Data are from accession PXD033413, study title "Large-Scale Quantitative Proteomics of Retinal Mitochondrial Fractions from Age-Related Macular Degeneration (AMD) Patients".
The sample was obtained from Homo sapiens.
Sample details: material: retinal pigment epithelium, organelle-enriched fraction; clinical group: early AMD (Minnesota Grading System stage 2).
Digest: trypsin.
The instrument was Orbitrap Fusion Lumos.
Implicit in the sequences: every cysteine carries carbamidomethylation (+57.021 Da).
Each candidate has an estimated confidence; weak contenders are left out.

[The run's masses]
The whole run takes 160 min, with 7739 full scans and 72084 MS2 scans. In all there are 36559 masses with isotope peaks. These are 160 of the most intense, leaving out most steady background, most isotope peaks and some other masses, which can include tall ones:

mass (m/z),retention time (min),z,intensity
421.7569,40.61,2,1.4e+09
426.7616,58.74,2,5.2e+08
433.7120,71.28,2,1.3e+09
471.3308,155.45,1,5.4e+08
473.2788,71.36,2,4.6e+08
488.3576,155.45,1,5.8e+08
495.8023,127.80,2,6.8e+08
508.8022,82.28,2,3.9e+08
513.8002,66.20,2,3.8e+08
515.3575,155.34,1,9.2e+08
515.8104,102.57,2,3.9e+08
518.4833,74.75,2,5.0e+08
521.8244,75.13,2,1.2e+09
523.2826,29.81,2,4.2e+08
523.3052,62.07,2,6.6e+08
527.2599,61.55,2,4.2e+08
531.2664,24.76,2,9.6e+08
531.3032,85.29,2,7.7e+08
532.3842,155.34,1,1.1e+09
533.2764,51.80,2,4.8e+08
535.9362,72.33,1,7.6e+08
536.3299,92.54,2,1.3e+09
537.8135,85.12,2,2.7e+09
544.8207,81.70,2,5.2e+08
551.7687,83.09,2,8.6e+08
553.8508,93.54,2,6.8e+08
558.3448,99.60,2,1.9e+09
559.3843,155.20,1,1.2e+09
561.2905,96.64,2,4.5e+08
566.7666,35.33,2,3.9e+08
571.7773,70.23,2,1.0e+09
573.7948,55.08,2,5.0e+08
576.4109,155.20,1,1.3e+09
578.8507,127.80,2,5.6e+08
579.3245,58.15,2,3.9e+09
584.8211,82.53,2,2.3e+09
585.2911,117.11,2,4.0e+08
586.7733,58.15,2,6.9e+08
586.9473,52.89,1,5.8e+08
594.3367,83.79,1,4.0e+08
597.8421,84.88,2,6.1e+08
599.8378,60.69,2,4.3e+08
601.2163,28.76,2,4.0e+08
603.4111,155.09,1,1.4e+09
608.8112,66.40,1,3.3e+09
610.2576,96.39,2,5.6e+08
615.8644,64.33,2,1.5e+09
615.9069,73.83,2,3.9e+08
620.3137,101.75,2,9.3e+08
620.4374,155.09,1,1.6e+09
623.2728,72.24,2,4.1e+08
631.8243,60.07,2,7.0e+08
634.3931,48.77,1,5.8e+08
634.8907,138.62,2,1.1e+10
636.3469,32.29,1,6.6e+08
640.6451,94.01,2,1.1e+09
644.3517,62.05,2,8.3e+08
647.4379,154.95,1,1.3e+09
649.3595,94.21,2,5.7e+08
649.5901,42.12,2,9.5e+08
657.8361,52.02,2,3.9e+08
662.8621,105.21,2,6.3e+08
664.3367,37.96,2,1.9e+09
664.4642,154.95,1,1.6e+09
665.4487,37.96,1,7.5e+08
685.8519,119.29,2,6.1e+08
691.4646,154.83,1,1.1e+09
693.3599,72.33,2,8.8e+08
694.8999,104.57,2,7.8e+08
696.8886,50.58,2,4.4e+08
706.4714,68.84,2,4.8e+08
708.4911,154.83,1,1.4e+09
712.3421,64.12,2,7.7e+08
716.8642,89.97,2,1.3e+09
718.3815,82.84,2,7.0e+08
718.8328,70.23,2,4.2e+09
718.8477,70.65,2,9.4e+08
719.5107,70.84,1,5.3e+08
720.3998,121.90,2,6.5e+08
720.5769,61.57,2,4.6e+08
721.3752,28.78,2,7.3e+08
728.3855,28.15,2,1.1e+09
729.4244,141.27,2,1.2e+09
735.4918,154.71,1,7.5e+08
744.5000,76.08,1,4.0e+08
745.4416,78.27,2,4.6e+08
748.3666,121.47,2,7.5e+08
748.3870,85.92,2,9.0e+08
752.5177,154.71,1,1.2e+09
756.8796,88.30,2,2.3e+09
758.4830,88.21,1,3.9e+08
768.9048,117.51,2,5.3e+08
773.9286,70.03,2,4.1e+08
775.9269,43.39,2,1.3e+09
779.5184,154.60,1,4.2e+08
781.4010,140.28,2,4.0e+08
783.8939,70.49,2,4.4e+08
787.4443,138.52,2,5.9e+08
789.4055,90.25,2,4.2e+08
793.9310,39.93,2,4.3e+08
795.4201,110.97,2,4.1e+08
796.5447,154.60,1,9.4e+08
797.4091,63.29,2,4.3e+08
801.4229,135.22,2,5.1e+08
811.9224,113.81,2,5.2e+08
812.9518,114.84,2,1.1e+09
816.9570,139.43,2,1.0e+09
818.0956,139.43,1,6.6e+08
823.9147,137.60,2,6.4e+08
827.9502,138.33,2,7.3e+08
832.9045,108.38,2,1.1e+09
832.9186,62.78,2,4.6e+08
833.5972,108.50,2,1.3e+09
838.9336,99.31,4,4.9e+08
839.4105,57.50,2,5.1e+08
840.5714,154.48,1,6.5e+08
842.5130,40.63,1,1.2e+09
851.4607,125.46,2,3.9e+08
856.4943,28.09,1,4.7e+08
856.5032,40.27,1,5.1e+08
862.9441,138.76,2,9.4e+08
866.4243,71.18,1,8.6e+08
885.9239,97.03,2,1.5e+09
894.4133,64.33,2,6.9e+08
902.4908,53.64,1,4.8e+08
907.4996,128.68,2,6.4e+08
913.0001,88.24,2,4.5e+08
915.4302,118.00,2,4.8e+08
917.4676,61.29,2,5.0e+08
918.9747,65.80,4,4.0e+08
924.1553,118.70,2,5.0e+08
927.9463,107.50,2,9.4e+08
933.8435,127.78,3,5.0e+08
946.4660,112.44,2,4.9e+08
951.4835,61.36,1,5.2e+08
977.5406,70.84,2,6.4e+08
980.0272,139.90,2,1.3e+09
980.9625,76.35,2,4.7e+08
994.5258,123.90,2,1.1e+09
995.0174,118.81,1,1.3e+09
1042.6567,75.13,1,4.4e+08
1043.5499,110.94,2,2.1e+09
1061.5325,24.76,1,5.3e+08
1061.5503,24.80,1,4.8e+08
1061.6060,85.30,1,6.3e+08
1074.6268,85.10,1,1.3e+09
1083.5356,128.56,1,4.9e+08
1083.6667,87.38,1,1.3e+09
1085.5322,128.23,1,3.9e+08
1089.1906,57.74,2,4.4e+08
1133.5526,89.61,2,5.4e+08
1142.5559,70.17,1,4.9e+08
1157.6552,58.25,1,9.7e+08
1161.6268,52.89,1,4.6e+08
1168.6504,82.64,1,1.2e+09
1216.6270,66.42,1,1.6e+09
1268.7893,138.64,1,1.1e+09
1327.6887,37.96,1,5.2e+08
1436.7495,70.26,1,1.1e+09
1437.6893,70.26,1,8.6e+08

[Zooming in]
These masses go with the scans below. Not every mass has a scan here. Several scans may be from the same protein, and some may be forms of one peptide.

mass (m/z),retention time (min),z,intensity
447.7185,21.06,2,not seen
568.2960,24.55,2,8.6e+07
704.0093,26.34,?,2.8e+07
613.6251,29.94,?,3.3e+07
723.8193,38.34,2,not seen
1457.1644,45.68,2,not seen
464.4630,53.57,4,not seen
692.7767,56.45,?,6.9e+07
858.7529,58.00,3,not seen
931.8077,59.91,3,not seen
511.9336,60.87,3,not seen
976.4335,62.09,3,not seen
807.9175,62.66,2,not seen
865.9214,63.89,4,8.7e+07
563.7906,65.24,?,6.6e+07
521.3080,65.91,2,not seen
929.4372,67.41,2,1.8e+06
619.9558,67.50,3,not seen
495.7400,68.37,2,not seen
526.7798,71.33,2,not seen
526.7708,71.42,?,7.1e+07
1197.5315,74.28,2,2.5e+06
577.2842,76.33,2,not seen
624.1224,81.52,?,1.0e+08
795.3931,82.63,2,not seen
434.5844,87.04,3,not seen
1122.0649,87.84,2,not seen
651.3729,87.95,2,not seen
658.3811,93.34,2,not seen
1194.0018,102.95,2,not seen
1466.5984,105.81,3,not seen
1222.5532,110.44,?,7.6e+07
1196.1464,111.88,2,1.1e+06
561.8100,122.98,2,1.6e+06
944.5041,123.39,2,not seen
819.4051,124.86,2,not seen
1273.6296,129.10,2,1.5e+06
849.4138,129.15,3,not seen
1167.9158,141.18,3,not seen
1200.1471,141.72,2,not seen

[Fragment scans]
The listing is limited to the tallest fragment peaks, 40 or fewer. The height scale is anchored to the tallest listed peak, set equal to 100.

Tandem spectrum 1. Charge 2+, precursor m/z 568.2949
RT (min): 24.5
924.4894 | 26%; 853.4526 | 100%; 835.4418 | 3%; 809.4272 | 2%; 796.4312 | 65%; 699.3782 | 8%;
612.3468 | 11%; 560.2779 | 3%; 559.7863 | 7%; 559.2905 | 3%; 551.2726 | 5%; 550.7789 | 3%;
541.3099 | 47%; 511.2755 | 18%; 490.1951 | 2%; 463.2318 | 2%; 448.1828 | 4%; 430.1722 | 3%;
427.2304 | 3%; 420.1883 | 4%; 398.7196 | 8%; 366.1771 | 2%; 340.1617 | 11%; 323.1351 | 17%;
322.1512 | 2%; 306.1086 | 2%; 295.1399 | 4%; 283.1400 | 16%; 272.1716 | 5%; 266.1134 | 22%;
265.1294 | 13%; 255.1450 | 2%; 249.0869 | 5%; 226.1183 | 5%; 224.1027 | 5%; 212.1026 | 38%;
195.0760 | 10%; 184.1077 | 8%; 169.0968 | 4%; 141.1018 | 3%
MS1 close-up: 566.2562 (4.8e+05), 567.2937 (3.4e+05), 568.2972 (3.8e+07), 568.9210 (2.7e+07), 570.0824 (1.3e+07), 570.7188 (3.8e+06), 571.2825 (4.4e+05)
Peptide matches:
1) NPAGPSAPATPR, probability 99%
Peak labels: {"853.4526": "y9", "796.4312": "y8", "541.3099": "y5", "212.1026": "b2", "924.4894": "y10", "266.1134": "b3-NH3", "511.2755": "y11²⁺", "323.1351": "b4-NH3", "283.1400": "b3", "265.1294": "b3-H2O", "340.1617": "b4", "612.3468": "y6", "195.0760": "b2-NH3", "699.3782": "y7", "184.1077": "a2", "398.7196": "y8²⁺", "559.7863": "precursor-NH3²⁺", "272.1716": "y2", "226.1183": "int. PAG", "169.0968": "int. PA", "420.1883": "b5-NH3", "835.4418": "y9-H2O", "559.2905": "precursor-H2O²⁺", "427.2304": "y9²⁺", "141.1018": "int. PA-CO", "255.1450": "a3", "322.1512": "b4-H2O"}

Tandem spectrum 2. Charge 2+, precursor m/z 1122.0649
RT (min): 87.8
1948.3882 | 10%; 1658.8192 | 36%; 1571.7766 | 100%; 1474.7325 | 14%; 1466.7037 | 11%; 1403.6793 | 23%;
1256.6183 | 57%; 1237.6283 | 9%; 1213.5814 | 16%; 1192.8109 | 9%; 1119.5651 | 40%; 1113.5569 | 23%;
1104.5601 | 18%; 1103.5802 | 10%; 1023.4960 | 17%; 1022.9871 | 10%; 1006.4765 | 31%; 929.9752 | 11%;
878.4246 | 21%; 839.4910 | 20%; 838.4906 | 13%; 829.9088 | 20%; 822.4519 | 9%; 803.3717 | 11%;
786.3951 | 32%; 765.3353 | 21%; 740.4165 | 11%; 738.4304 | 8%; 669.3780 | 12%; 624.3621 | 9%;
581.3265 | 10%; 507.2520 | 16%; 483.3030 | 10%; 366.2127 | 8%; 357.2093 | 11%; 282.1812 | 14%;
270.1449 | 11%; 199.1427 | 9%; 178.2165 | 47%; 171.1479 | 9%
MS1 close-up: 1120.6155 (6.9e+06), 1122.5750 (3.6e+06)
Peptide matches:
1) VVGESLSPAFHLQLEESTGSR, probability 99%
Peak labels: {"1571.7766": "y14", "1256.6183": "y11", "1119.5651": "y10", "1658.8192": "y15", "786.3951": "y14²⁺", "1006.4765": "y9", "1403.6793": "y12", "1113.5569": "precursor-NH3²⁺", "878.4246": "y8", "765.3353": "y7", "829.9088": "y15²⁺", "1023.4960": "y19²⁺+i", "507.2520": "y5", "1474.7325": "y13", "929.9752": "y17²⁺", "1022.9871": "y19²⁺", "199.1427": "b2", "171.1479": "a2"}

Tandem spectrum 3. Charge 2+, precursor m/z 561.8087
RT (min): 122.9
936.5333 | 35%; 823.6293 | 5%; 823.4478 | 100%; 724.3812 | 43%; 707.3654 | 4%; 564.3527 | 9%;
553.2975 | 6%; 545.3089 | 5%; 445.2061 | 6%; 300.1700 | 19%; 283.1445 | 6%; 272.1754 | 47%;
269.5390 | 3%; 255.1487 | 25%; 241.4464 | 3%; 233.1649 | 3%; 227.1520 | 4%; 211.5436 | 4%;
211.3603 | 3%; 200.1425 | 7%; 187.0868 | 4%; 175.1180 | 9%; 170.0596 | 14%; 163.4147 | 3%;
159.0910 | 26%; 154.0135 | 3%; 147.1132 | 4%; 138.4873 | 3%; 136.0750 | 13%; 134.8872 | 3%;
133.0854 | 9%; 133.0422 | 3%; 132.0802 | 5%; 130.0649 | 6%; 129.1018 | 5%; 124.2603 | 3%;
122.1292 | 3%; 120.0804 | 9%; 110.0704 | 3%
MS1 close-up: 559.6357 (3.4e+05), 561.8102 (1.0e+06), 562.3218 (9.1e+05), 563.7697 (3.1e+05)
Peptide matches:
1) WLVCYLLR, probability 99%
Peak labels: {"823.4478": "y6", "272.1754": "a2", "724.3812": "y5", "936.5333": "y7", "159.0910": "imm. W", "300.1700": "b2", "136.0750": "imm. Y", "175.1180": "y1", "564.3527": "y4", "553.2975": "precursor-NH3²⁺", "133.0422": "imm. C(cam)"}

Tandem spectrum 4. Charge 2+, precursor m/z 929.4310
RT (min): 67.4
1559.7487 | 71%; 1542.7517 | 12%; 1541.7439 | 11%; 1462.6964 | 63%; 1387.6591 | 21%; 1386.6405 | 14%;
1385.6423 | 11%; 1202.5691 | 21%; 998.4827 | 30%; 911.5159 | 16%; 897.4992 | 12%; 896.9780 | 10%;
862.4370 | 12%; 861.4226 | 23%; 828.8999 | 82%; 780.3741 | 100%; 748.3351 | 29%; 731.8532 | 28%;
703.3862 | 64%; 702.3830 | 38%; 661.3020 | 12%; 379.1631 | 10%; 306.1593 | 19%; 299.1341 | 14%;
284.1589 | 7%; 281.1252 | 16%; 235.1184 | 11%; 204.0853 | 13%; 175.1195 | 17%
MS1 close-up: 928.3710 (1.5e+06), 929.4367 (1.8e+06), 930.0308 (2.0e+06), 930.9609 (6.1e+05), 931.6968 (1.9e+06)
Peptide matches:
1) NSPPPYGFHLSPEEMR, probability 99%
Peak labels: {"780.3741": "y13²⁺", "828.8999": "y14²⁺", "1559.7487": "y13", "1462.6964": "y12", "998.4827": "y8", "748.3351": "y6", "731.8532": "y12²⁺", "861.4226": "y7", "1202.5691": "y10", "306.1593": "y2", "175.1195": "y1", "281.1252": "b3-H2O", "299.1341": "b3", "1542.7517": "y13-H2O+i", "661.3020": "y5", "1541.7439": "y13-H2O", "379.1631": "b4-NH3"}

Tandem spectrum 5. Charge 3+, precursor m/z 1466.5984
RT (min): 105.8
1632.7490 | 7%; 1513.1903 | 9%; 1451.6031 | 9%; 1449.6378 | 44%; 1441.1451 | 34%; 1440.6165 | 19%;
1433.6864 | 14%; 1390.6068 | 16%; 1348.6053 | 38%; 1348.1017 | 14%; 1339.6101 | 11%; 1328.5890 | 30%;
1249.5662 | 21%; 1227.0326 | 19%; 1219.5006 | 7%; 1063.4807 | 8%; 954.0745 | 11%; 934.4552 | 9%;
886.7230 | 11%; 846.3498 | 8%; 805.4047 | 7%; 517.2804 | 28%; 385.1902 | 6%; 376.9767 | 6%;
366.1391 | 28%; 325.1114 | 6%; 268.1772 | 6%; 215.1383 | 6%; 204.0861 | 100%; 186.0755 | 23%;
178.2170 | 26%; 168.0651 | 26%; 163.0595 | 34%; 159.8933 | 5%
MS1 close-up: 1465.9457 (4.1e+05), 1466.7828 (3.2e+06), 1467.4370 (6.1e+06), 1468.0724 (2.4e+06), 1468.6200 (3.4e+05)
Peptide matches:
1) ELPGVCN[+1702.5813]ETMMALWEECKPCLK, probability 90%
Peak labels: {"204.0861": "HexNAc", "1449.6378": "Y1²⁺", "1348.6053": "Y0²⁺+i", "517.2804": "y4", "366.1391": "HexHexNAc", "168.0651": "HexNAc-2H2O", "186.0755": "HexNAc-H2O", "1249.5662": "y9", "1227.0326": "y20²⁺", "1348.1017": "Y0²⁺", "1433.6864": "y11", "934.4552": "y7", "1063.4807": "y8", "1632.7490": "b14", "805.4047": "y6", "215.1383": "a2"}

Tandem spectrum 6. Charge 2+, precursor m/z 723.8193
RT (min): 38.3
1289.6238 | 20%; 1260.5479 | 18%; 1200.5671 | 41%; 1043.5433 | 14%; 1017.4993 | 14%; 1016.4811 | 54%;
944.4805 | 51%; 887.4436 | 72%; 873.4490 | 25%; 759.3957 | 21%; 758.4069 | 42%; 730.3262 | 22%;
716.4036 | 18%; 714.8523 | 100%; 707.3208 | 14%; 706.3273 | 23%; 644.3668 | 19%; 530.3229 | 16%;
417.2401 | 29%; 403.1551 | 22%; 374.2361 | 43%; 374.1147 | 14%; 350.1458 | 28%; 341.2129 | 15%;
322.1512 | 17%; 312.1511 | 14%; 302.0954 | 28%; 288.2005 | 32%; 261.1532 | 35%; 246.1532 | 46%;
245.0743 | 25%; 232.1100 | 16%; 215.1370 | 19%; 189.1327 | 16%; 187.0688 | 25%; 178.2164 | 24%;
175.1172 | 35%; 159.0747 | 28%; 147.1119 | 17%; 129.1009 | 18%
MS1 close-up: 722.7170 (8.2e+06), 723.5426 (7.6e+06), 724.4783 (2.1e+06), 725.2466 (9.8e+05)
Peptide matches:
1) GEDEEENNLEVR[+14.0157], probability 65%
2) GEDEEENNLE[+14.0157]VR, probability 20%
3) other, probability 15%
Peak labels (top candidate): {"887.4436": "y7", "1016.4811": "y8", "758.4069": "y6", "288.2005": "y2", "417.2401": "y3", "302.0954": "b3", "159.0747": "a2", "187.0688": "b2", "644.3668": "y5", "1260.5479": "y10", "189.1327": "y1", "530.3229": "y4", "374.1147": "int. EDE"}

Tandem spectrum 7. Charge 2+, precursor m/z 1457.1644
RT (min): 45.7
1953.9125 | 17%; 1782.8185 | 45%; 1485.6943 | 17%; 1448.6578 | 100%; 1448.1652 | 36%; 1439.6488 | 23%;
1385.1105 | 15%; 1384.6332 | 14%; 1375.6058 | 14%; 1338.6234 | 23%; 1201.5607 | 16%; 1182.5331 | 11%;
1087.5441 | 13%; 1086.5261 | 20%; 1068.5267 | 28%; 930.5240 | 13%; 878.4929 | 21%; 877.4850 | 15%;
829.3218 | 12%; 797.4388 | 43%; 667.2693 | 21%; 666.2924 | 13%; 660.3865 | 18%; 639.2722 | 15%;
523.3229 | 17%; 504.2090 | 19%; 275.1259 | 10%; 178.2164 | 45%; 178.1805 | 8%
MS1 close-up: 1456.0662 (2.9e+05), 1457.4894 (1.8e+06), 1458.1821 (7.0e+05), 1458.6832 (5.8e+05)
Peptide matches:
1) QATYGYYLGNPAEFHDSSDHHTFKK, probability 90%
Peak labels: {"1448.6578": "precursor-NH3²⁺", "1782.8185": "y15", "797.4388": "y6", "1448.1652": "precursor-H2O²⁺", "1068.5267": "y9-H2O", "1338.6234": "y11", "667.2693": "b6-NH3", "1086.5261": "y9", "504.2090": "b5-NH3", "660.3865": "y5", "1485.6943": "y12", "523.3229": "y4", "1953.9125": "y17", "1201.5607": "y10", "1375.6058": "b24-NH3²⁺", "1384.6332": "y24-NH3²⁺", "666.2924": "b6-H2O", "275.1259": "int. HH"}

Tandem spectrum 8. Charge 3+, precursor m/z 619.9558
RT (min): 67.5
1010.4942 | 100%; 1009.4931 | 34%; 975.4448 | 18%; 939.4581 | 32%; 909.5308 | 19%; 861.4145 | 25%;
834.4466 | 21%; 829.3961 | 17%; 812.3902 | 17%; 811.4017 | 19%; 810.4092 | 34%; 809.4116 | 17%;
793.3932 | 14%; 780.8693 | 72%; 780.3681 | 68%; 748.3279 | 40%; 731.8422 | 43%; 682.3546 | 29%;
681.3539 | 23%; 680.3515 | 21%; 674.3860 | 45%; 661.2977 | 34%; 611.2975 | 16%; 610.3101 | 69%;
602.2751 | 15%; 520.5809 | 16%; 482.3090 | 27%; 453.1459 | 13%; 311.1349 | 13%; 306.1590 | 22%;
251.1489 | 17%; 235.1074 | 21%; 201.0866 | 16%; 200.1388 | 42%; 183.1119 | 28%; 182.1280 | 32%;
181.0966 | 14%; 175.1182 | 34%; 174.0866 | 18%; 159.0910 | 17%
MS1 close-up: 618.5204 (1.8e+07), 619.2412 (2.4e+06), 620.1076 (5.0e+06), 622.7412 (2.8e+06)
The same neutral mass as scan 4, at another charge and at about the same time. Shared peaks include scan 4's y1, y2, y5, y6, y7, y12²⁺ and y13²⁺.
Peptide matches:
1) NSPPPYGFHLSPEEMR, probability 90%
Peak labels: {"780.8693": "y13²⁺+i", "780.3681": "y13²⁺", "731.8422": "y12²⁺", "748.3279": "y6", "661.2977": "y5", "175.1182": "y1", "861.4145": "y7", "306.1590": "y2", "174.0866": "a2", "520.5809": "y13³⁺", "602.2751": "int. PYGFH"}

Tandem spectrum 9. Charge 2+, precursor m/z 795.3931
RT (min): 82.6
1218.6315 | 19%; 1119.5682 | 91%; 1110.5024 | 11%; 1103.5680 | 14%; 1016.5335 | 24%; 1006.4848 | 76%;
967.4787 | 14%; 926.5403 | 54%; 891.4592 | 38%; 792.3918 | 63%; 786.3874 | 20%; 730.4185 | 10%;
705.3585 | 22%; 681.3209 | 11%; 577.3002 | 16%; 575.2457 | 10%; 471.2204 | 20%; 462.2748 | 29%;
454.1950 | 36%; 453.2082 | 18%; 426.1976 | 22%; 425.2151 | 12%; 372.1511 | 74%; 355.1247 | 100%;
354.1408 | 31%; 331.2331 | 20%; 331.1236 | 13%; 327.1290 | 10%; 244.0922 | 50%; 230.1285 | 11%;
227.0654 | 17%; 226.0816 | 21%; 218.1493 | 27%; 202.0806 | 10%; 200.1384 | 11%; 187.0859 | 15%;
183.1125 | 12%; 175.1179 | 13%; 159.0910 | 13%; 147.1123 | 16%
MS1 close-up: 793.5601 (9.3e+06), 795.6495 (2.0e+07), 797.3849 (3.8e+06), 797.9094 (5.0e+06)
Peptide matches:
1) QDQVLDVSGADMLAK, probability 99%
Peak labels: {"355.1247": "b3-NH3", "1119.5682": "y11", "1006.4848": "y10", "372.1511": "b3", "792.3918": "y8", "244.0922": "b2", "891.4592": "y9", "454.1950": "b4-NH3", "354.1408": "b3-H2O", "462.2748": "y4", "218.1493": "y2", "705.3585": "y7", "226.0816": "b2-H2O", "331.2331": "y3", "786.3874": "precursor-H2O²⁺", "471.2204": "b4", "1218.6315": "y12", "453.2082": "b4-H2O", "227.0654": "b2-NH3", "147.1123": "y1", "577.3002": "y5", "331.1236": "int. SGAD", "200.1384": "y2-H2O", "1110.5024": "b11-H2O", "681.3209": "b6-H2O"}

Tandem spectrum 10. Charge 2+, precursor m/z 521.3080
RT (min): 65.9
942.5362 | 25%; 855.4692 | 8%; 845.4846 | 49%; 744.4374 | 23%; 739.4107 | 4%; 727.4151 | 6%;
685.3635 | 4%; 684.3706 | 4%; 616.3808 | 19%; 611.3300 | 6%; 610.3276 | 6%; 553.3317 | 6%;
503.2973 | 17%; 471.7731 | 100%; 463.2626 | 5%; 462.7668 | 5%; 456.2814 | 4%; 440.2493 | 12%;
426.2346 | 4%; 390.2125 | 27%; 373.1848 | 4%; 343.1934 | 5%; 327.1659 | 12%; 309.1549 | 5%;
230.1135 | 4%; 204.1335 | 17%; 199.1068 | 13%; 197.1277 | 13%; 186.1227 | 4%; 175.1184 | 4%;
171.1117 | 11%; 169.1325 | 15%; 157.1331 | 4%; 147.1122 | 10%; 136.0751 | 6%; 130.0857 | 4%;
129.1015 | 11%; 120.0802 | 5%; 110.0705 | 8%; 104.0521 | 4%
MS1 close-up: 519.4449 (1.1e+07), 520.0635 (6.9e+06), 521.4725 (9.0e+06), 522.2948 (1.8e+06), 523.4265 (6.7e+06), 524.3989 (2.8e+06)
Peptide matches:
1) VPTQIIWGK, probability 99%
Peak labels: {"471.7731": "y8²⁺", "845.4846": "y7", "390.2125": "y3", "942.5362": "y8", "744.4374": "y6", "616.3808": "y5", "503.2973": "y4", "204.1335": "y2", "169.1325": "a2", "197.1277": "b2", "199.1068": "int. PT", "327.1659": "int. PTQ", "440.2493": "int. PTQI", "129.1015": "y1-H2O", "171.1117": "int. PT-CO", "147.1122": "y1", "553.3317": "int. PTQII", "727.4151": "y6-NH3", "309.1549": "int. PTQ-H2O", "463.2626": "y8-NH3²⁺", "343.1934": "int. TQI", "462.7668": "y8-H2O²⁺", "230.1135": "int. TQ", "456.2814": "int. TQII", "426.2346": "b4", "130.0857": "y1-NH3", "739.4107": "int. PTQIIW", "186.1227": "y2-H2O", "373.1848": "y3-NH3"}

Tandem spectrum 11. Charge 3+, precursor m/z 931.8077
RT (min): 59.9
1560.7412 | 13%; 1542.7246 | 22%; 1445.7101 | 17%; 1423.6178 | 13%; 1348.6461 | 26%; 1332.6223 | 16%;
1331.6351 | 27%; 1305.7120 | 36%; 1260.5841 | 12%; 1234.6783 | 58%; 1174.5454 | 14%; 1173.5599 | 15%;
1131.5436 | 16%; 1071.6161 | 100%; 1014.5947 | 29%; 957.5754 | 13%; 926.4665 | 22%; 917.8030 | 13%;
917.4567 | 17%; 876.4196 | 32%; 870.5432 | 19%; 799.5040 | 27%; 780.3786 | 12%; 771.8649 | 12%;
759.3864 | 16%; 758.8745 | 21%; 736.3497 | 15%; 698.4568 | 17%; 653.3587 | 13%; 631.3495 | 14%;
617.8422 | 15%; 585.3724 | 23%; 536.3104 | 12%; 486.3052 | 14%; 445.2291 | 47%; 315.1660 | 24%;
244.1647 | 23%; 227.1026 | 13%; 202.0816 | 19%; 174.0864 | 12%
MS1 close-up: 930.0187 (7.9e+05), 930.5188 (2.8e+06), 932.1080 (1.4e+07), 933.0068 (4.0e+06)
Peptide matches:
1) NSLEEFRPEASAR[+0.9840]AYGGSATIVNKPK, probability 99%
Peak labels: {"1071.6161": "y11", "1234.6783": "y12", "1305.7120": "y13", "876.4196": "b7", "1014.5947": "y10", "1331.6351": "b12", "799.5040": "y7", "315.1660": "b3", "244.1647": "y2", "585.3724": "y5", "1542.7246": "b14-NH3", "870.5432": "y8", "202.0816": "b2", "698.4568": "y6", "736.3497": "b13-NH3²⁺", "1173.5599": "b10", "617.8422": "y12²⁺", "486.3052": "y4", "957.5754": "y9", "227.1026": "int. PE", "653.3587": "y13²⁺", "1260.5841": "b11", "780.3786": "b14²⁺", "536.3104": "y11²⁺", "771.8649": "b14-NH3²⁺", "174.0864": "a2"}

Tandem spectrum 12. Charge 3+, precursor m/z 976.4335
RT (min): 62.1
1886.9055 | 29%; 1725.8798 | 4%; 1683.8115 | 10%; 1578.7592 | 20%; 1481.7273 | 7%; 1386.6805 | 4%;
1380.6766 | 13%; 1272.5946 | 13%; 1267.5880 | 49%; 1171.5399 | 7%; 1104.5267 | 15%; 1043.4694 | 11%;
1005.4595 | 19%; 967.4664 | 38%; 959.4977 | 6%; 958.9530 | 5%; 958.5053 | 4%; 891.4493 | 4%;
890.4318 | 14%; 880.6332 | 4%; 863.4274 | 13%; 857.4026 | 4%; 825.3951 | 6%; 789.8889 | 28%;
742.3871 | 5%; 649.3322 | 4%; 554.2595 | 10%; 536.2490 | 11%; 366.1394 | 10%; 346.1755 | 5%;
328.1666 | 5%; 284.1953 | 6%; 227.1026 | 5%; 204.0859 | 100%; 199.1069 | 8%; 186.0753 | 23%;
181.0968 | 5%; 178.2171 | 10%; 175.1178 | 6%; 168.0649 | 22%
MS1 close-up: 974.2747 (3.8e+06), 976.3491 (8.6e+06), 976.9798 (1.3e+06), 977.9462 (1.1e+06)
Peptide matches:
1) LANLTQGEDQYYLR carrying about 1241 Da of N-glycan of unsettled composition, taking the precursor as the M+2 isotope peak, probability 90%
Peak labels: {"204.0859": "HexNAc", "1886.9055": "Y1", "186.0753": "HexNAc-H2O", "168.0649": "HexNAc-2H2O", "1272.5946": "y10", "1043.4694": "y8", "366.1394": "HexHexNAc", "1683.8115": "Y0", "1481.7273": "y12-H2O", "1171.5399": "y9", "175.1178": "y1", "742.3871": "y5", "857.4026": "y6"}

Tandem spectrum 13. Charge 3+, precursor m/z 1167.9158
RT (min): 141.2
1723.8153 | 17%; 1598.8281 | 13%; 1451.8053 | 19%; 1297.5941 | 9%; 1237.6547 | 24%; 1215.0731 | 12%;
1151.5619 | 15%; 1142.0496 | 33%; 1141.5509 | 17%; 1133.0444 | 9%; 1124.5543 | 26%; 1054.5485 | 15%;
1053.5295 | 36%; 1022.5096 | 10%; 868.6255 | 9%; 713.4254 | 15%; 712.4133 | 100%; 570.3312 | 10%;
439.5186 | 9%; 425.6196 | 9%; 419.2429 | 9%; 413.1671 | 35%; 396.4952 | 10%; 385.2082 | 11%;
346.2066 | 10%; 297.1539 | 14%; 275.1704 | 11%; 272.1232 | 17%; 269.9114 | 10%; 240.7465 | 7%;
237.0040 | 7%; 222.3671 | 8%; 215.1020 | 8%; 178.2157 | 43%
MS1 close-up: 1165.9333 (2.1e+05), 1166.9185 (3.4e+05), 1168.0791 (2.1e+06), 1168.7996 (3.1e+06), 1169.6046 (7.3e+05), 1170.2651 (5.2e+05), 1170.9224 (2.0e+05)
Peptide matches:
1) DVGILALEVYFPAQYVDQTDLEKYNNVEAGK, probability 90%
Peak labels: {"1142.0496": "y20²⁺+i", "1141.5509": "y20²⁺", "272.1232": "b3", "1723.8153": "y15", "1151.5619": "y10", "1215.0731": "y21²⁺", "275.1704": "y3", "385.2082": "b4", "1022.5096": "y9", "1133.0444": "y20-NH3²⁺", "215.1020": "b2"}
Probably co-isolated: GAPAEDPVFTILAPEDPPVPFR, 2+, precursor 1168.10. Ions: b4 297.1539, y6 712.4133, y9 1053.5295, y11 1237.6547

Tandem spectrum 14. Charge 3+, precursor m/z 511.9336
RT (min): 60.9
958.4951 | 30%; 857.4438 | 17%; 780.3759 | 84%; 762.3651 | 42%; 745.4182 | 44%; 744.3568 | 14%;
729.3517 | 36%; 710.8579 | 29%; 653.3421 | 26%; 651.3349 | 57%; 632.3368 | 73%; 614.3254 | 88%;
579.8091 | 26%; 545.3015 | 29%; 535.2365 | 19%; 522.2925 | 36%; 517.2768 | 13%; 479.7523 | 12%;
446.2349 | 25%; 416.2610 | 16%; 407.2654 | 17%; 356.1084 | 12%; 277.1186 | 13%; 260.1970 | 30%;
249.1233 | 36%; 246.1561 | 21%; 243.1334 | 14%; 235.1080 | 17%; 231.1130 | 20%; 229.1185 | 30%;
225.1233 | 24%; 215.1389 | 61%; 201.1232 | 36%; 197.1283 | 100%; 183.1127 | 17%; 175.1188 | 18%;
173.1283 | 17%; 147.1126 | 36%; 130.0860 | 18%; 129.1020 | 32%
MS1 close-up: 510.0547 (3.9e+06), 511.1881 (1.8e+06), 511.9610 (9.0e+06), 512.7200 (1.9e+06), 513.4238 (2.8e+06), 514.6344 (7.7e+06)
Peptide matches:
1) LDFSITKDPAAEAR, probability 99%
Peak labels: {"614.3254": "y6", "201.1232": "a2", "729.3517": "y7", "958.4951": "y9", "229.1185": "b2", "710.8579": "y13²⁺", "579.8091": "y11²⁺", "653.3421": "y12²⁺", "446.2349": "y4", "246.1561": "y2", "175.1188": "y1", "857.4438": "y8", "517.2768": "y5", "479.7523": "y9²⁺"}
Probably co-isolated: ELEEDFIK, 2+, precursor 511.75. Ions: y1 147.1126, b2 243.1334, y2 260.1970, y3 407.2654, y4 522.2925, y5 651.3349, y6 780.3759

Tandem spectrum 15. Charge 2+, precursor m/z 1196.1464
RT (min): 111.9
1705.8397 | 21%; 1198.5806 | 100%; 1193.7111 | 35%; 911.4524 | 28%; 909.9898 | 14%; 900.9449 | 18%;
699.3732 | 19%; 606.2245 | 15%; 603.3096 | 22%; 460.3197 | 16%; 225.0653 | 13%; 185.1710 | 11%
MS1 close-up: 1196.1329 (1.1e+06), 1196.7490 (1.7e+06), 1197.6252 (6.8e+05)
Peptide matches:
1) VREVSQPDWTPPPEVTLVLTK, probability 60%
2) other, probability 40%
Peak labels: {"1198.5806": "b10", "1193.7111": "y11", "911.4524": "b8", "699.3732": "b6", "900.9449": "b16-H2O²⁺"}

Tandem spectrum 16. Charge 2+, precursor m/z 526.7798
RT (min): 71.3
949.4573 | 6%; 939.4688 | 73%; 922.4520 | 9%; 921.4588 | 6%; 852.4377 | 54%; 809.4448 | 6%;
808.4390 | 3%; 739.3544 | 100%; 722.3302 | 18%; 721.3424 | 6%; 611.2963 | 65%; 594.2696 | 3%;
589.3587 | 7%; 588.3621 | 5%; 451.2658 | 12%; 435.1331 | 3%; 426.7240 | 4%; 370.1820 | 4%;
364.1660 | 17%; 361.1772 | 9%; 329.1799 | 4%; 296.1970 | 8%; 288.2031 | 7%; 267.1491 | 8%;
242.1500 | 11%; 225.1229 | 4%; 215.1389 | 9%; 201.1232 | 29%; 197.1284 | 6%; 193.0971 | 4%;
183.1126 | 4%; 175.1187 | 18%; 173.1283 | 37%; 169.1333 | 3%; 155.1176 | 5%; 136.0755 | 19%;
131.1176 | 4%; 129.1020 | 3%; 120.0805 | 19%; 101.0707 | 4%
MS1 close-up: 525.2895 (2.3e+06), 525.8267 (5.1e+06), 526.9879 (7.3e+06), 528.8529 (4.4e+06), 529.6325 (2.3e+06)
Peptide matches:
1) LSIQCYLR, probability 99%
Peak labels: {"739.3544": "y5", "939.4688": "y7", "611.2963": "y4", "852.4377": "y6", "173.1283": "a2", "201.1232": "b2", "136.0755": "imm. Y", "722.3302": "y5-NH3", "175.1187": "y1", "451.2658": "y3", "242.1500": "int. IQ", "922.4520": "y7-NH3", "296.1970": "b3-H2O", "288.2031": "y2", "921.4588": "y7-H2O", "101.0707": "imm. Q", "183.1126": "b2-H2O", "370.1820": "y5²⁺", "426.7240": "y6²⁺", "329.1799": "int. SIQ", "594.2696": "y4-NH3"}

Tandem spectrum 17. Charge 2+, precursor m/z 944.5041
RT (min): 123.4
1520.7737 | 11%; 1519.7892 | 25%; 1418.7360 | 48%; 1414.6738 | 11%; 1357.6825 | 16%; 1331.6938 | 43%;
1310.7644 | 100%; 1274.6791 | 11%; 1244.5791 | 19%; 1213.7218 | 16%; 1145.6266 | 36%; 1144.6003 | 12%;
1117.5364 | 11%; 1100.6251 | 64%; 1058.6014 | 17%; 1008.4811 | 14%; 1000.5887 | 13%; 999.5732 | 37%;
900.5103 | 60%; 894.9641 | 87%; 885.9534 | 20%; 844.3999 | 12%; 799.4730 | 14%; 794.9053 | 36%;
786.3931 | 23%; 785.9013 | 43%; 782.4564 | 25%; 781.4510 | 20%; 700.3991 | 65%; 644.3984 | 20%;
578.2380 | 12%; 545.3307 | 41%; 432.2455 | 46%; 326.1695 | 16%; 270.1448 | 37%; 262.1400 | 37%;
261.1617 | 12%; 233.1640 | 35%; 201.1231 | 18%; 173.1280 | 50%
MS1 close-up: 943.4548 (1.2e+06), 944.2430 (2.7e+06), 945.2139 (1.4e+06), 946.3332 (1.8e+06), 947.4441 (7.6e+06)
Peptide matches:
1) LFDSDPITVTVPVE[+14.0157]VSR, probability 65%
2) LFDSDPITVTVPVEVSR[+14.0157], probability 20%
3) other, probability 15%
Peak labels (top candidate): {"1310.7644": "y12", "700.3991": "y6", "1100.6251": "y10", "900.5103": "y8", "999.5732": "y9", "233.1640": "a2", "781.4510": "y7-H2O", "326.1695": "int. DPI", "1213.7218": "y11", "799.4730": "y7", "261.1617": "b2", "578.2380": "b5"}

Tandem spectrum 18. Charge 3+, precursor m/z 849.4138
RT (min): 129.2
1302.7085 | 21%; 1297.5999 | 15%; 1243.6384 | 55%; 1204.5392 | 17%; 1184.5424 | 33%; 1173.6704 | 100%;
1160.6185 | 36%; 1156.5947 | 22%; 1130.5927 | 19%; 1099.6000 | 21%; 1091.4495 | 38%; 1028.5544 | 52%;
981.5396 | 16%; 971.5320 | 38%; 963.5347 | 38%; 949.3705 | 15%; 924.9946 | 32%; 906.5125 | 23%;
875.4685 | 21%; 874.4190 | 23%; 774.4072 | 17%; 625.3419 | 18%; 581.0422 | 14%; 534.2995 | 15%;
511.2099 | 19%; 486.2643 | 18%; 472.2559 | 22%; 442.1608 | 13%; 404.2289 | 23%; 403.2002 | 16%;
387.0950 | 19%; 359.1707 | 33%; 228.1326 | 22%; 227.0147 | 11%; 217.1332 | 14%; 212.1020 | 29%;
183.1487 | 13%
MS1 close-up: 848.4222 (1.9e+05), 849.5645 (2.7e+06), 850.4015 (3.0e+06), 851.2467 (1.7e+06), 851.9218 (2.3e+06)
Peptide matches:
1) EDCPGLNYAALVSGAGPSQAALWAK, probability 90%
Peak labels: {"1243.6384": "y13", "1028.5544": "y10", "1091.4495": "b10", "971.5320": "y9", "404.2289": "y3", "1156.5947": "y12", "1099.6000": "y11", "387.0950": "b3-H2O", "486.2643": "y9²⁺", "1204.5392": "b11", "949.3705": "b8"}
Probably co-isolated: LNPNFLVDFGKEPLGPALAHELR, 3+, precursor 849.79. Ions: b2 228.1326, y5 625.3419, y8 906.5125, y9 963.5347, y11 1173.6704, y12 1302.7085

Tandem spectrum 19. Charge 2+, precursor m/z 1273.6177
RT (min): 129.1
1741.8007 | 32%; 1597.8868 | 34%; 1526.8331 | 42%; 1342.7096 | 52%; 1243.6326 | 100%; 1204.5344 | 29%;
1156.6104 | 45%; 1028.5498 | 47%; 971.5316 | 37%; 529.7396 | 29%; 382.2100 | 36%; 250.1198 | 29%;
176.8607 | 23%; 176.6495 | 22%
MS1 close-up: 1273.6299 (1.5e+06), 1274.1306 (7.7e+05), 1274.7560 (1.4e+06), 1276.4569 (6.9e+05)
The same neutral mass as scan 18, in a different charge state and at about the same time. Shared peaks include that scan's b11, y9, y10, y12 and y13.
Peptide matches:
1) EDCPGLNYAALVSGAGPSQAALWAK, probability 90%
Peak labels: {"1243.6326": "y13", "1342.7096": "y14", "1028.5498": "y10", "1156.6104": "y12", "1526.8331": "y16", "971.5316": "y9", "382.2100": "int. PGLN", "1597.8868": "y17", "1741.8007": "b18-H2O", "1204.5344": "b11"}

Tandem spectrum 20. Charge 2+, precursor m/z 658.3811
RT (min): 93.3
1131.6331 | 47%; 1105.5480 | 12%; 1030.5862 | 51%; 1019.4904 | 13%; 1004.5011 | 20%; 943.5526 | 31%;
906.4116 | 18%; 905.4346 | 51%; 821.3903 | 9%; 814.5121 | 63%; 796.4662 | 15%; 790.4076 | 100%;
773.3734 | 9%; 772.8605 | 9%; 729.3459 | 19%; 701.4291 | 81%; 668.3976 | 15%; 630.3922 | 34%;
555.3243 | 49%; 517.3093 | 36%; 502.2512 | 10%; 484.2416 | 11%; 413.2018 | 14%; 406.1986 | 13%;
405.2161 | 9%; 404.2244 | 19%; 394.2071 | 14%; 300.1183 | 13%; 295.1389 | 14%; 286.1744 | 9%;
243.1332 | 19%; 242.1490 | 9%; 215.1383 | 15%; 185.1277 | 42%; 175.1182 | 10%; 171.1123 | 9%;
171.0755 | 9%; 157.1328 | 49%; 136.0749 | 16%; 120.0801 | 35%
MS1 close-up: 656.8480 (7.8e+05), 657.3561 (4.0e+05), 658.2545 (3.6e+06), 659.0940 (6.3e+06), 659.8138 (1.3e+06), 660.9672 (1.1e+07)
Peptide matches:
1) ALTSEIALLQSR[+14.0157], probability 50%
2) other, probability 50%
Peak labels: {"701.4291": "y6", "814.5121": "y7", "1030.5862": "y9", "157.1328": "a2", "1131.6331": "y10", "185.1277": "b2", "517.3093": "y4", "630.3922": "y5", "943.5526": "y8", "404.2244": "y3", "243.1332": "int. EI", "215.1383": "int. LT", "484.2416": "b5-H2O", "502.2512": "b5", "242.1490": "int. LQ", "286.1744": "b3"}

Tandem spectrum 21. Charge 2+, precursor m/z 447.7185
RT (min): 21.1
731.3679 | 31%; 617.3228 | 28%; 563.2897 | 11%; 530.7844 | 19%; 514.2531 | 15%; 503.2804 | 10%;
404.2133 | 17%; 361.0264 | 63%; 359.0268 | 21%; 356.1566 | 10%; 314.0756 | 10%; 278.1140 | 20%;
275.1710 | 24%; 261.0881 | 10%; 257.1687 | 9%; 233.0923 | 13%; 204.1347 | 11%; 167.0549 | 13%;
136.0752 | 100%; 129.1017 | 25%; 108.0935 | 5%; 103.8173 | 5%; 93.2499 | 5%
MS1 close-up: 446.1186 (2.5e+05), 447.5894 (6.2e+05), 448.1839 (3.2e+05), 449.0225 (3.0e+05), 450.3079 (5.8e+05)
Peptide matches:
1) YNNVEAGK, probability 99%
Peak labels: {"136.0752": "imm. Y", "731.3679": "y7", "617.3228": "y6", "129.1017": "y1-H2O", "275.1710": "y3", "278.1140": "b2", "404.2133": "y4", "204.1347": "y2", "503.2804": "y5", "261.0881": "b2-NH3"}

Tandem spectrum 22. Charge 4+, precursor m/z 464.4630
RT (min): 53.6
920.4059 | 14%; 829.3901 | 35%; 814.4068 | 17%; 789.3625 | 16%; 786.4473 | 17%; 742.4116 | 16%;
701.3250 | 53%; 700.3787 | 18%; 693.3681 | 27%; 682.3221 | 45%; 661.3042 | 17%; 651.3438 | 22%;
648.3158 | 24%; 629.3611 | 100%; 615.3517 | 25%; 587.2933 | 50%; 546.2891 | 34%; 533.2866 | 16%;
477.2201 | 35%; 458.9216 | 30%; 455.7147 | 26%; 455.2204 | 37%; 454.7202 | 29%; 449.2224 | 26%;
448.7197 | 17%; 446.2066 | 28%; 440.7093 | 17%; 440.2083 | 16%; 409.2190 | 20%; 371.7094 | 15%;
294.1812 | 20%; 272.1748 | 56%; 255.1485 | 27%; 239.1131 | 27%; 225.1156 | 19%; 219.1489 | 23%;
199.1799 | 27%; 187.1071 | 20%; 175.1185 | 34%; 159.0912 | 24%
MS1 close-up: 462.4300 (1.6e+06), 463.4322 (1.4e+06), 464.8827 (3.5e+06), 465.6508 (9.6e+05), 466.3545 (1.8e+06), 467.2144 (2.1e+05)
Peptide matches:
1) QQTHMLD[-18.0106]VMQDHFSR, probability 60%
2) QQT[-18.0106]HMLDVMQDHFSR, probability 25%
3) other, probability 15%
Peak labels (top candidate): {"477.2201": "b4-H2O", "175.1185": "y1", "239.1131": "b2-H2O", "409.2190": "y3", "661.3042": "y5", "789.3625": "y6", "920.4059": "y7"}

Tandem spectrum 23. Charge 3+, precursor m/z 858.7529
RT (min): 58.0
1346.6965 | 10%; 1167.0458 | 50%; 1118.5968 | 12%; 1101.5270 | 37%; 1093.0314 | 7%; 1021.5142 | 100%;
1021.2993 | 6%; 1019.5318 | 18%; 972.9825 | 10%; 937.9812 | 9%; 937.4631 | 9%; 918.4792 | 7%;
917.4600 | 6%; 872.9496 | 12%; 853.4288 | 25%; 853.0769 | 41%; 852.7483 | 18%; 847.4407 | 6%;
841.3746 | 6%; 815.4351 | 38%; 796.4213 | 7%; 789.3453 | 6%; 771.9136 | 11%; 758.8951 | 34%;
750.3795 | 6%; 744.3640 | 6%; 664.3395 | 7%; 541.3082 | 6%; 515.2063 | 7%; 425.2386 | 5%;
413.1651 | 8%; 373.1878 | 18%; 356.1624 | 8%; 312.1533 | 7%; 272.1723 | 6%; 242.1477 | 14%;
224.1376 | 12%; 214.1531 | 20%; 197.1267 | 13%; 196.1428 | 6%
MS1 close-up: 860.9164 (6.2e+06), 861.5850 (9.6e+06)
Against scan 1, this peptide measures about 1438.66 Da heavier. Shared peaks include that scan's y2, y5 and y8.
Peptide matches:
1) QLMCPAEDLPQRNPAGPSAPATPR, probability 99%
Peak labels: {"1021.5142": "y20²⁺", "1167.0458": "y22²⁺", "853.0769": "precursor-NH3³⁺", "815.4351": "y16²⁺", "1101.5270": "b21²⁺", "758.8951": "y15²⁺", "214.1531": "a2", "852.7483": "precursor-H2O³⁺", "373.1878": "b3", "242.1477": "b2", "872.9496": "y17²⁺", "224.1376": "b2-H2O", "972.9825": "y19²⁺", "937.4631": "y18²⁺", "356.1624": "b3-NH3", "413.1651": "int. PAED", "796.4213": "y8", "515.2063": "b4-H2O", "1093.0314": "y21-NH3²⁺", "541.3082": "y5", "750.3795": "y15-NH3²⁺", "272.1723": "y2"}

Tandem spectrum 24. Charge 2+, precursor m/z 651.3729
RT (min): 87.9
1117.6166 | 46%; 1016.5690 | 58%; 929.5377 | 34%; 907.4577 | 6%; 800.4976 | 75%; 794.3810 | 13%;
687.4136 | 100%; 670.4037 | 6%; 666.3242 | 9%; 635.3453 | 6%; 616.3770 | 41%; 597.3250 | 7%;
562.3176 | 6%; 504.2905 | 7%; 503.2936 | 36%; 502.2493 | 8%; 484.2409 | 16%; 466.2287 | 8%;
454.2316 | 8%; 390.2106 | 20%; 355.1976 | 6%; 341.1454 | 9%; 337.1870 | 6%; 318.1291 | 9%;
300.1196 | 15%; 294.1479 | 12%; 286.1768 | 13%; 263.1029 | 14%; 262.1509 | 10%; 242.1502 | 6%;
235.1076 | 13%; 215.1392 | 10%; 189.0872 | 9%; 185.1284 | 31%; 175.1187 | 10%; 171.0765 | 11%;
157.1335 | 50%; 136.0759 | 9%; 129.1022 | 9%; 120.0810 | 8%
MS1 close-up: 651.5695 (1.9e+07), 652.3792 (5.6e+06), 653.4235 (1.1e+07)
Peptide matches:
1) ALTSEIALLQSR, probability 99%
Peak labels: {"687.4136": "y6", "800.4976": "y7", "1016.5690": "y9", "157.1335": "a2", "1117.6166": "y10", "616.3770": "y5", "503.2936": "y4", "929.5377": "y8", "185.1284": "b2", "390.2106": "y3", "484.2409": "b5-H2O", "300.1196": "int. TSE-H2O", "286.1768": "b3", "171.0765": "int. TS-H2O", "215.1392": "int. LT", "262.1509": "y2", "175.1187": "y1", "318.1291": "int. TSE", "189.0872": "int. TS", "502.2493": "b5", "597.3250": "b6-H2O", "242.1502": "int. LQ", "355.1976": "b4-H2O"}

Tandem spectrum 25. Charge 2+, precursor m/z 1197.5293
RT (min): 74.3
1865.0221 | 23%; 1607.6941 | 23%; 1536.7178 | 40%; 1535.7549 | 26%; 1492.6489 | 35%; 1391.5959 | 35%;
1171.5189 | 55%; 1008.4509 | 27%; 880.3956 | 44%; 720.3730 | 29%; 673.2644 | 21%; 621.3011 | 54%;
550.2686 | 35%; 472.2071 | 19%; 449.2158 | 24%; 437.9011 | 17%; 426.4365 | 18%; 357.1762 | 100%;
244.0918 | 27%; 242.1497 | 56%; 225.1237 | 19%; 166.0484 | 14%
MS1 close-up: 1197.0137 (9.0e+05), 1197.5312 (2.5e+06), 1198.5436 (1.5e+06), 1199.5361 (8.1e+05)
Peptide matches:
1) IQDLDTTDTGYYQCVATNGMK, probability 99%
Peak labels: {"357.1762": "b3", "242.1497": "b2", "1171.5189": "y10", "621.3011": "y6", "880.3956": "y8", "1391.5959": "y12", "1492.6489": "y13", "550.2686": "y5", "720.3730": "y7", "244.0918": "int. QD", "1008.4509": "y9", "449.2158": "y4", "1607.6941": "y14", "225.1237": "b2-NH3"}

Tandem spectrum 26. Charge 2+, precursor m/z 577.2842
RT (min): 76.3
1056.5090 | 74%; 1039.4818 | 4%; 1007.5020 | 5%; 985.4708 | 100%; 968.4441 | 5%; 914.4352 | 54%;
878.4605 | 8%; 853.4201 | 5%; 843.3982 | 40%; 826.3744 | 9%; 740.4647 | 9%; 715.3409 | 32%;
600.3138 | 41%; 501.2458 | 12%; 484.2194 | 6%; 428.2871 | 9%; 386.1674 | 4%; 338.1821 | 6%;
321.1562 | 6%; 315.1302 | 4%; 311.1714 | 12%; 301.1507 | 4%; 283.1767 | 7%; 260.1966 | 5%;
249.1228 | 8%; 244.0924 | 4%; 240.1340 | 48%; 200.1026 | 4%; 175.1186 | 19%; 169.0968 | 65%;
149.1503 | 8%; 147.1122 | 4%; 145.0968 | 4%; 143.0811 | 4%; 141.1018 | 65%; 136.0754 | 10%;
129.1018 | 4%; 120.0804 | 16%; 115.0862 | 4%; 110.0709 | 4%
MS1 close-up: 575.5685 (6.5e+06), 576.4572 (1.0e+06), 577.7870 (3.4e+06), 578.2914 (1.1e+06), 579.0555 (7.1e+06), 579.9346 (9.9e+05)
Peptide matches:
1) PAAAQDVYYR, probability 99%
Peak labels: {"985.4708": "y8", "1056.5090": "y9", "169.0968": "b2", "141.1018": "a2", "914.4352": "y7", "240.1340": "b3", "600.3138": "y4", "843.3982": "y6", "715.3409": "y5", "175.1186": "y1", "501.2458": "y3", "311.1714": "b4", "136.0754": "imm. Y", "826.3744": "y6-NH3", "283.1767": "a4", "321.1562": "y2-NH3", "338.1821": "y2", "484.2194": "y3-NH3", "968.4441": "y8-NH3", "115.0862": "int. AA-CO", "244.0924": "int. QD", "1039.4818": "y9-NH3", "386.1674": "int. AAQD", "200.1026": "int. AQ", "315.1302": "int. AQD", "143.0811": "int. AA"}

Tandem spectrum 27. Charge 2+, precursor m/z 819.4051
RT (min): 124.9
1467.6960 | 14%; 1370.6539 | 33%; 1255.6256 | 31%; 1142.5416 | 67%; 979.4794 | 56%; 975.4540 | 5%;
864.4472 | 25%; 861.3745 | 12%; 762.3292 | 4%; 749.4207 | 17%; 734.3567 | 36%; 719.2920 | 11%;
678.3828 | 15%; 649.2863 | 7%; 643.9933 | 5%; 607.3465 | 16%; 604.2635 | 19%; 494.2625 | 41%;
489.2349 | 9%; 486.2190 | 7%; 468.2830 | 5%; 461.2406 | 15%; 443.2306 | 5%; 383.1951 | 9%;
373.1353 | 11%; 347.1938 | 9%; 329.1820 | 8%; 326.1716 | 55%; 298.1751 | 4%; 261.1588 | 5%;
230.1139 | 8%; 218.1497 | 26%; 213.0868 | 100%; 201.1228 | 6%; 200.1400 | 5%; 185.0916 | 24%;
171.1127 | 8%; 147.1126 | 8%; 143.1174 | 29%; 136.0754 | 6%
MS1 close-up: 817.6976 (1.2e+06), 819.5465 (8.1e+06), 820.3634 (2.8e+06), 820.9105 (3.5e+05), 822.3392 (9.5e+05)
Peptide matches:
1) GIPDLYDDAAIFEAK, probability 99%
Peak labels: {"213.0868": "int. PD", "1142.5416": "y10", "979.4794": "y9", "326.1716": "int. IPD", "494.2625": "y4", "734.3567": "y13²⁺", "1370.6539": "y12", "1255.6256": "y11", "143.1174": "a2", "218.1497": "y2", "864.4472": "y8", "185.0916": "int. PD-CO", "604.2635": "int. PDLYD", "749.4207": "y7", "607.3465": "y5", "461.2406": "int. AIFE", "678.3828": "y6", "1467.6960": "y13", "373.1353": "int. DDAA", "719.2920": "int. PDLYDD", "489.2349": "int. PDLY", "347.1938": "y3", "383.1951": "b4", "171.1127": "b2", "329.1820": "y3-H2O", "147.1126": "y1", "136.0754": "imm. Y", "201.1228": "y2-NH3", "261.1588": "int. IF", "200.1400": "y2-H2O"}

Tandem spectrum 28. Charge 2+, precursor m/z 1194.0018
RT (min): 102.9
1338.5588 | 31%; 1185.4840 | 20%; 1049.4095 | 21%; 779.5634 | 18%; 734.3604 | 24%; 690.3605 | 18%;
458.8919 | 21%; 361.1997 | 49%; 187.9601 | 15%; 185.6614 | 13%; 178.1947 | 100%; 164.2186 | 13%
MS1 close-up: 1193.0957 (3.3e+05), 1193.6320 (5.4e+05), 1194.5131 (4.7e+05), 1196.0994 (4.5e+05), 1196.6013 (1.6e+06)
Peptide matches:
1) YGYDGQDHLEFCPDTLDWR, probability 60%
2) other, probability 40%
Peak labels: {"361.1997": "y2", "1338.5588": "y10", "1185.4840": "precursor-NH3²⁺", "690.3605": "y5"}

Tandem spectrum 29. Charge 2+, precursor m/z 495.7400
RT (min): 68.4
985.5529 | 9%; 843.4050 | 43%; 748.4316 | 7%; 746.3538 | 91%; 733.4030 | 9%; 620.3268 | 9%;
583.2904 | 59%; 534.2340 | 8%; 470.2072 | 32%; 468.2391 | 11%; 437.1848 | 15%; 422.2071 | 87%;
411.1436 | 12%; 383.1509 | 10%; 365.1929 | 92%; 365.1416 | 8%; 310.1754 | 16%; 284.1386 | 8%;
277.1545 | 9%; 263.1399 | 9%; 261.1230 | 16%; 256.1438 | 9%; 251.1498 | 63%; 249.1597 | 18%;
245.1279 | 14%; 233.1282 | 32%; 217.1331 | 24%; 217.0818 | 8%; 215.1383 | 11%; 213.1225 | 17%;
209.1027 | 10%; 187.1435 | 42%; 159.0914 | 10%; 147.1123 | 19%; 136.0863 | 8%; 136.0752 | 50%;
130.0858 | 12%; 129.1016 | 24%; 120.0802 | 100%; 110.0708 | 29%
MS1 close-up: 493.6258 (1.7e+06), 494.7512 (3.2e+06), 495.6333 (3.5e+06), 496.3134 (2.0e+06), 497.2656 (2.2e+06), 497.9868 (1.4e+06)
Peptide matches:
1) FPYLCYK, probability 99%
Peak labels: {"120.0802": "imm. F", "746.3538": "y5", "422.2071": "y6²⁺", "583.2904": "y4", "136.0752": "imm. Y", "843.4050": "y6", "470.2072": "y3", "233.1282": "int. PY-CO", "217.1331": "a2", "129.1016": "y1-H2O", "147.1123": "y1", "249.1597": "int. YL-CO", "310.1754": "y2", "261.1230": "int. PY", "437.1848": "int. YLC", "245.1279": "b2", "130.0858": "y1-NH3", "277.1545": "int. YL", "534.2340": "int. PYLC"}

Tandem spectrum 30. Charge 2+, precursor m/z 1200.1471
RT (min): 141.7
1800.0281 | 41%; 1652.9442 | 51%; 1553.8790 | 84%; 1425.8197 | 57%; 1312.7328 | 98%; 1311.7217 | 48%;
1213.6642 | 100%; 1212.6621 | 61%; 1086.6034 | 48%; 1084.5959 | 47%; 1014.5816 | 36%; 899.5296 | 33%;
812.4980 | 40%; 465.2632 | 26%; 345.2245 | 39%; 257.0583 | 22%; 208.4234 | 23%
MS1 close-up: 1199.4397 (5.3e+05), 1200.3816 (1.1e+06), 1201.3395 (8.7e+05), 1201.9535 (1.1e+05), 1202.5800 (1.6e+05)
Peptide matches:
1) SIDNGIFVQLVQAN[+0.9840]SPASLVGLR, probability 90%
Peak labels: {"1213.6642": "y12", "1312.7328": "y13", "1553.8790": "y15", "1425.8197": "y14", "1652.9442": "y16", "1800.0281": "y17", "812.4980": "y8", "345.2245": "y3", "899.5296": "y9"}

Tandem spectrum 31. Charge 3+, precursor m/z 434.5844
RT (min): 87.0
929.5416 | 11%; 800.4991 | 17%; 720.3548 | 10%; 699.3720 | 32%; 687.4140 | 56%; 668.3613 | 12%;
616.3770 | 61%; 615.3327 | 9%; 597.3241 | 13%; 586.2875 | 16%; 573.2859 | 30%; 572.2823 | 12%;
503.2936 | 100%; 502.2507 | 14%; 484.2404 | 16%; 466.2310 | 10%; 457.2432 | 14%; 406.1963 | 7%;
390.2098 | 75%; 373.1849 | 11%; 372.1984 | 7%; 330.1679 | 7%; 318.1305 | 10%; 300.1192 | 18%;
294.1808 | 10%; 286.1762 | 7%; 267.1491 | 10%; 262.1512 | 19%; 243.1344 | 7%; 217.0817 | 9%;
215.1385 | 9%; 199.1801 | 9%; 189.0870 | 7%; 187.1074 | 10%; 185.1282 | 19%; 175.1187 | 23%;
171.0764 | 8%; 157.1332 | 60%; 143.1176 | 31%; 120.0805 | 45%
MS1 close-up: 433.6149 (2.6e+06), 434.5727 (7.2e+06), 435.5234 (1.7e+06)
Same neutral mass as scan 24, in a different charge state. Recurring here: that scan's y1, y2, y3, y4, y5, y6, y7 and y8.
Peptide matches:
1) ALTSEIALLQSR, probability 99%
Peak labels: {"503.2936": "y4", "390.2098": "y3", "616.3770": "y5", "157.1332": "a2", "687.4140": "y6", "175.1187": "y1", "262.1512": "y2", "185.1282": "b2", "300.1192": "int. TSE-H2O", "800.4991": "y7", "484.2404": "b5-H2O", "502.2507": "b5", "597.3241": "b6-H2O", "668.3613": "b7-H2O", "373.1849": "y3-NH3", "929.5416": "y8", "318.1305": "int. TSE", "215.1385": "int. LT", "217.0817": "int. SE", "615.3327": "b6", "171.0764": "int. TS-H2O", "286.1762": "b3", "330.1679": "int. SEI", "189.0870": "int. TS", "372.1984": "y3-H2O", "243.1344": "int. EI"}

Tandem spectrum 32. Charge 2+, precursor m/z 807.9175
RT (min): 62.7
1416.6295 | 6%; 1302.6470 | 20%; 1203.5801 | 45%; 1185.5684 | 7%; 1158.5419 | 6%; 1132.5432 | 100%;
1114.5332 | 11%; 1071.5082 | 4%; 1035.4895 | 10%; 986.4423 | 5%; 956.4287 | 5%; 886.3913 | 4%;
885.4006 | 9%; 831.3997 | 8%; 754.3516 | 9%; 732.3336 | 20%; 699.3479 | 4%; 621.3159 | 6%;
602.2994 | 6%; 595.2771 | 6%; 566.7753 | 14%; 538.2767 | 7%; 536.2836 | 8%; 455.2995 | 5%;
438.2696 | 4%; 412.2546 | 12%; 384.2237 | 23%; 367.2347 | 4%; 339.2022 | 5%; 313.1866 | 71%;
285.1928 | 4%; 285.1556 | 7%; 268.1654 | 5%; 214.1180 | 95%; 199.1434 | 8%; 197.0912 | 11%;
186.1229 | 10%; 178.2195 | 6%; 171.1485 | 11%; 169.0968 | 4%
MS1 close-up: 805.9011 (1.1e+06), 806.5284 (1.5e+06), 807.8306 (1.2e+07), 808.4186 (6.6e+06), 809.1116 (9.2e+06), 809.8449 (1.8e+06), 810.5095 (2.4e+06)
Peptide matches:
1) VNVVAPGFVHTDMTK, probability 99%
Peak labels: {"1132.5432": "y10", "214.1180": "b2", "313.1866": "b3", "1203.5801": "y11", "384.2237": "int. NVVA", "1302.6470": "y12", "732.3336": "y6", "566.7753": "y10²⁺", "412.2546": "b4", "171.1485": "int. VV-CO", "197.0912": "b2-NH3", "1114.5332": "y10-H2O", "186.1229": "a2", "1035.4895": "y9", "199.1434": "int. VV", "831.3997": "y7", "1185.5684": "y11-H2O", "538.2767": "int. PGFVH", "595.2771": "y5", "602.2994": "y11²⁺", "268.1654": "int. VAP", "169.0968": "int. AP", "367.2347": "int. VVAP", "285.1928": "a3"}

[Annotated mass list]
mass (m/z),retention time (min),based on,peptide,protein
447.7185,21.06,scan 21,YNNVEAGK,HMGCS2
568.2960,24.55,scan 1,NPAGPSAPATPR,SLC6A13
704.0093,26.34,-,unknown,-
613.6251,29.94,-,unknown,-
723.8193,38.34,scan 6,GEDEEENNLEVR[+14.0157] (site uncertain),RPN1
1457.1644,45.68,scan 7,QATYGYYLGNPAEFHDSSDHHTFKK,RCN1
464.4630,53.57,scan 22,QQTHMLD[-18.0106]VMQDHFSR (site uncertain),CLU
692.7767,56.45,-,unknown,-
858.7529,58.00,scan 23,QLMCPAEDLPQRNPAGPSAPATPR,SLC6A13
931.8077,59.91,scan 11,NSLEEFRPEASAR[+0.9840]AYGGSATIVNKPK,TMCC3
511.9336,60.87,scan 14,LDFSITKDPAAEAR,RPN1
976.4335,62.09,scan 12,"LANLTQGEDQYYLR with an N-glycan of about 1241 Da, composition not settled, taking the precursor as the M+2 isotope peak",CLU
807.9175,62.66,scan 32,VNVVAPGFVHTDMTK,CBR4
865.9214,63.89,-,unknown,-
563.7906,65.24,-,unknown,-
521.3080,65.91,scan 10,VPTQIIWGK,ABHD6
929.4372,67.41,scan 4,NSPPPYGFHLSPEEMR,RHBDD1
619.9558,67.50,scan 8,NSPPPYGFHLSPEEMR,RHBDD1
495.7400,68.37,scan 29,FPYLCYK,SLC6A13 (or a close relative)
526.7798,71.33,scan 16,LSIQCYLR,HMGCS2
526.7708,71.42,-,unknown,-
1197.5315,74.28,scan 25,IQDLDTTDTGYYQCVATNGMK,ROR2
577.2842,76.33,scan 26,PAAAQDVYYR,RPN1
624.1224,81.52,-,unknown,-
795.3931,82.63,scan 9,QDQVLDVSGADMLAK,ABHD6
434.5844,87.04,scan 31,ALTSEIALLQSR,RPN1
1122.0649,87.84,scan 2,VVGESLSPAFHLQLEESTGSR,SPTLC1
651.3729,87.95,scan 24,ALTSEIALLQSR,RPN1
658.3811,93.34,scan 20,ALTSEIALLQSR[+14.0157] (uncertain),"RPN1, if the peptide is right"
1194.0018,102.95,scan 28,YGYDGQDHLEFCPDTLDWR (uncertain),"HFE, if the peptide is right"
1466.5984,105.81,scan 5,ELPGVCN[+1702.5813]ETMMALWEECKPCLK,CLU
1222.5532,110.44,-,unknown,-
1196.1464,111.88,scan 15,VREVSQPDWTPPPEVTLVLTK (uncertain),"PDIA4, if the peptide is right"
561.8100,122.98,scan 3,WLVCYLLR,ACOX3
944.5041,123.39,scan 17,LFDSDPITVTVPVE[+14.0157]VSR (site uncertain),CLU
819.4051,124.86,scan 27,GIPDLYDDAAIFEAK,SQLE
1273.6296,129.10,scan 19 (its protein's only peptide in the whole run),EDCPGLNYAALVSGAGPSQAALWAK,QPRT (rests on one peptide)
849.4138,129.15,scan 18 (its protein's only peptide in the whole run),EDCPGLNYAALVSGAGPSQAALWAK,QPRT (rests on one peptide)
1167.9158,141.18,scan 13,DVGILALEVYFPAQYVDQTDLEKYNNVEAGK,HMGCS2
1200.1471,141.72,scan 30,SIDNGIFVQLVQAN[+0.9840]SPASLVGLR,SDCBP

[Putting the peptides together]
- Scans 1, 23 and 29: 3 peptides of Sodium- and chloride-dependent GABA transporter 2 (SLC6A13, Q9NSD5). These scans cover residues 58-64 and 566-589 of its 602 residues. 1 of the peptides could also come from a close relative.
- Scans 5, 12, 17 and 22: 4 peptides of Clusterin (CLU, P10909). These scans cover residues 97-118, 168-182, 372-385 and 409-425 of its 449 residues.
- Scans 6, 14, 24, 26 and 31: 4 peptides of Dolichyl-diphosphooligosaccharide--protein glycosyltransferase subunit 1 (RPN1, P04843). These scans cover residues 90-101, 285-294, 459-472 and 525-536 of its 607 residues. Scan 20 may belong here too.
- Scans 9 and 10: 2 peptides of Monoacylglycerol lipase ABHD6 (ABHD6, Q9BV23). These scans cover residues 268-291 of its 337 residues.
- Scans 13, 16 and 21: 3 peptides of Hydroxymethylglutaryl-CoA synthase, mitochondrial (HMGCS2, P54868). These scans cover residues 53-83 and 257-264 of its 508 residues.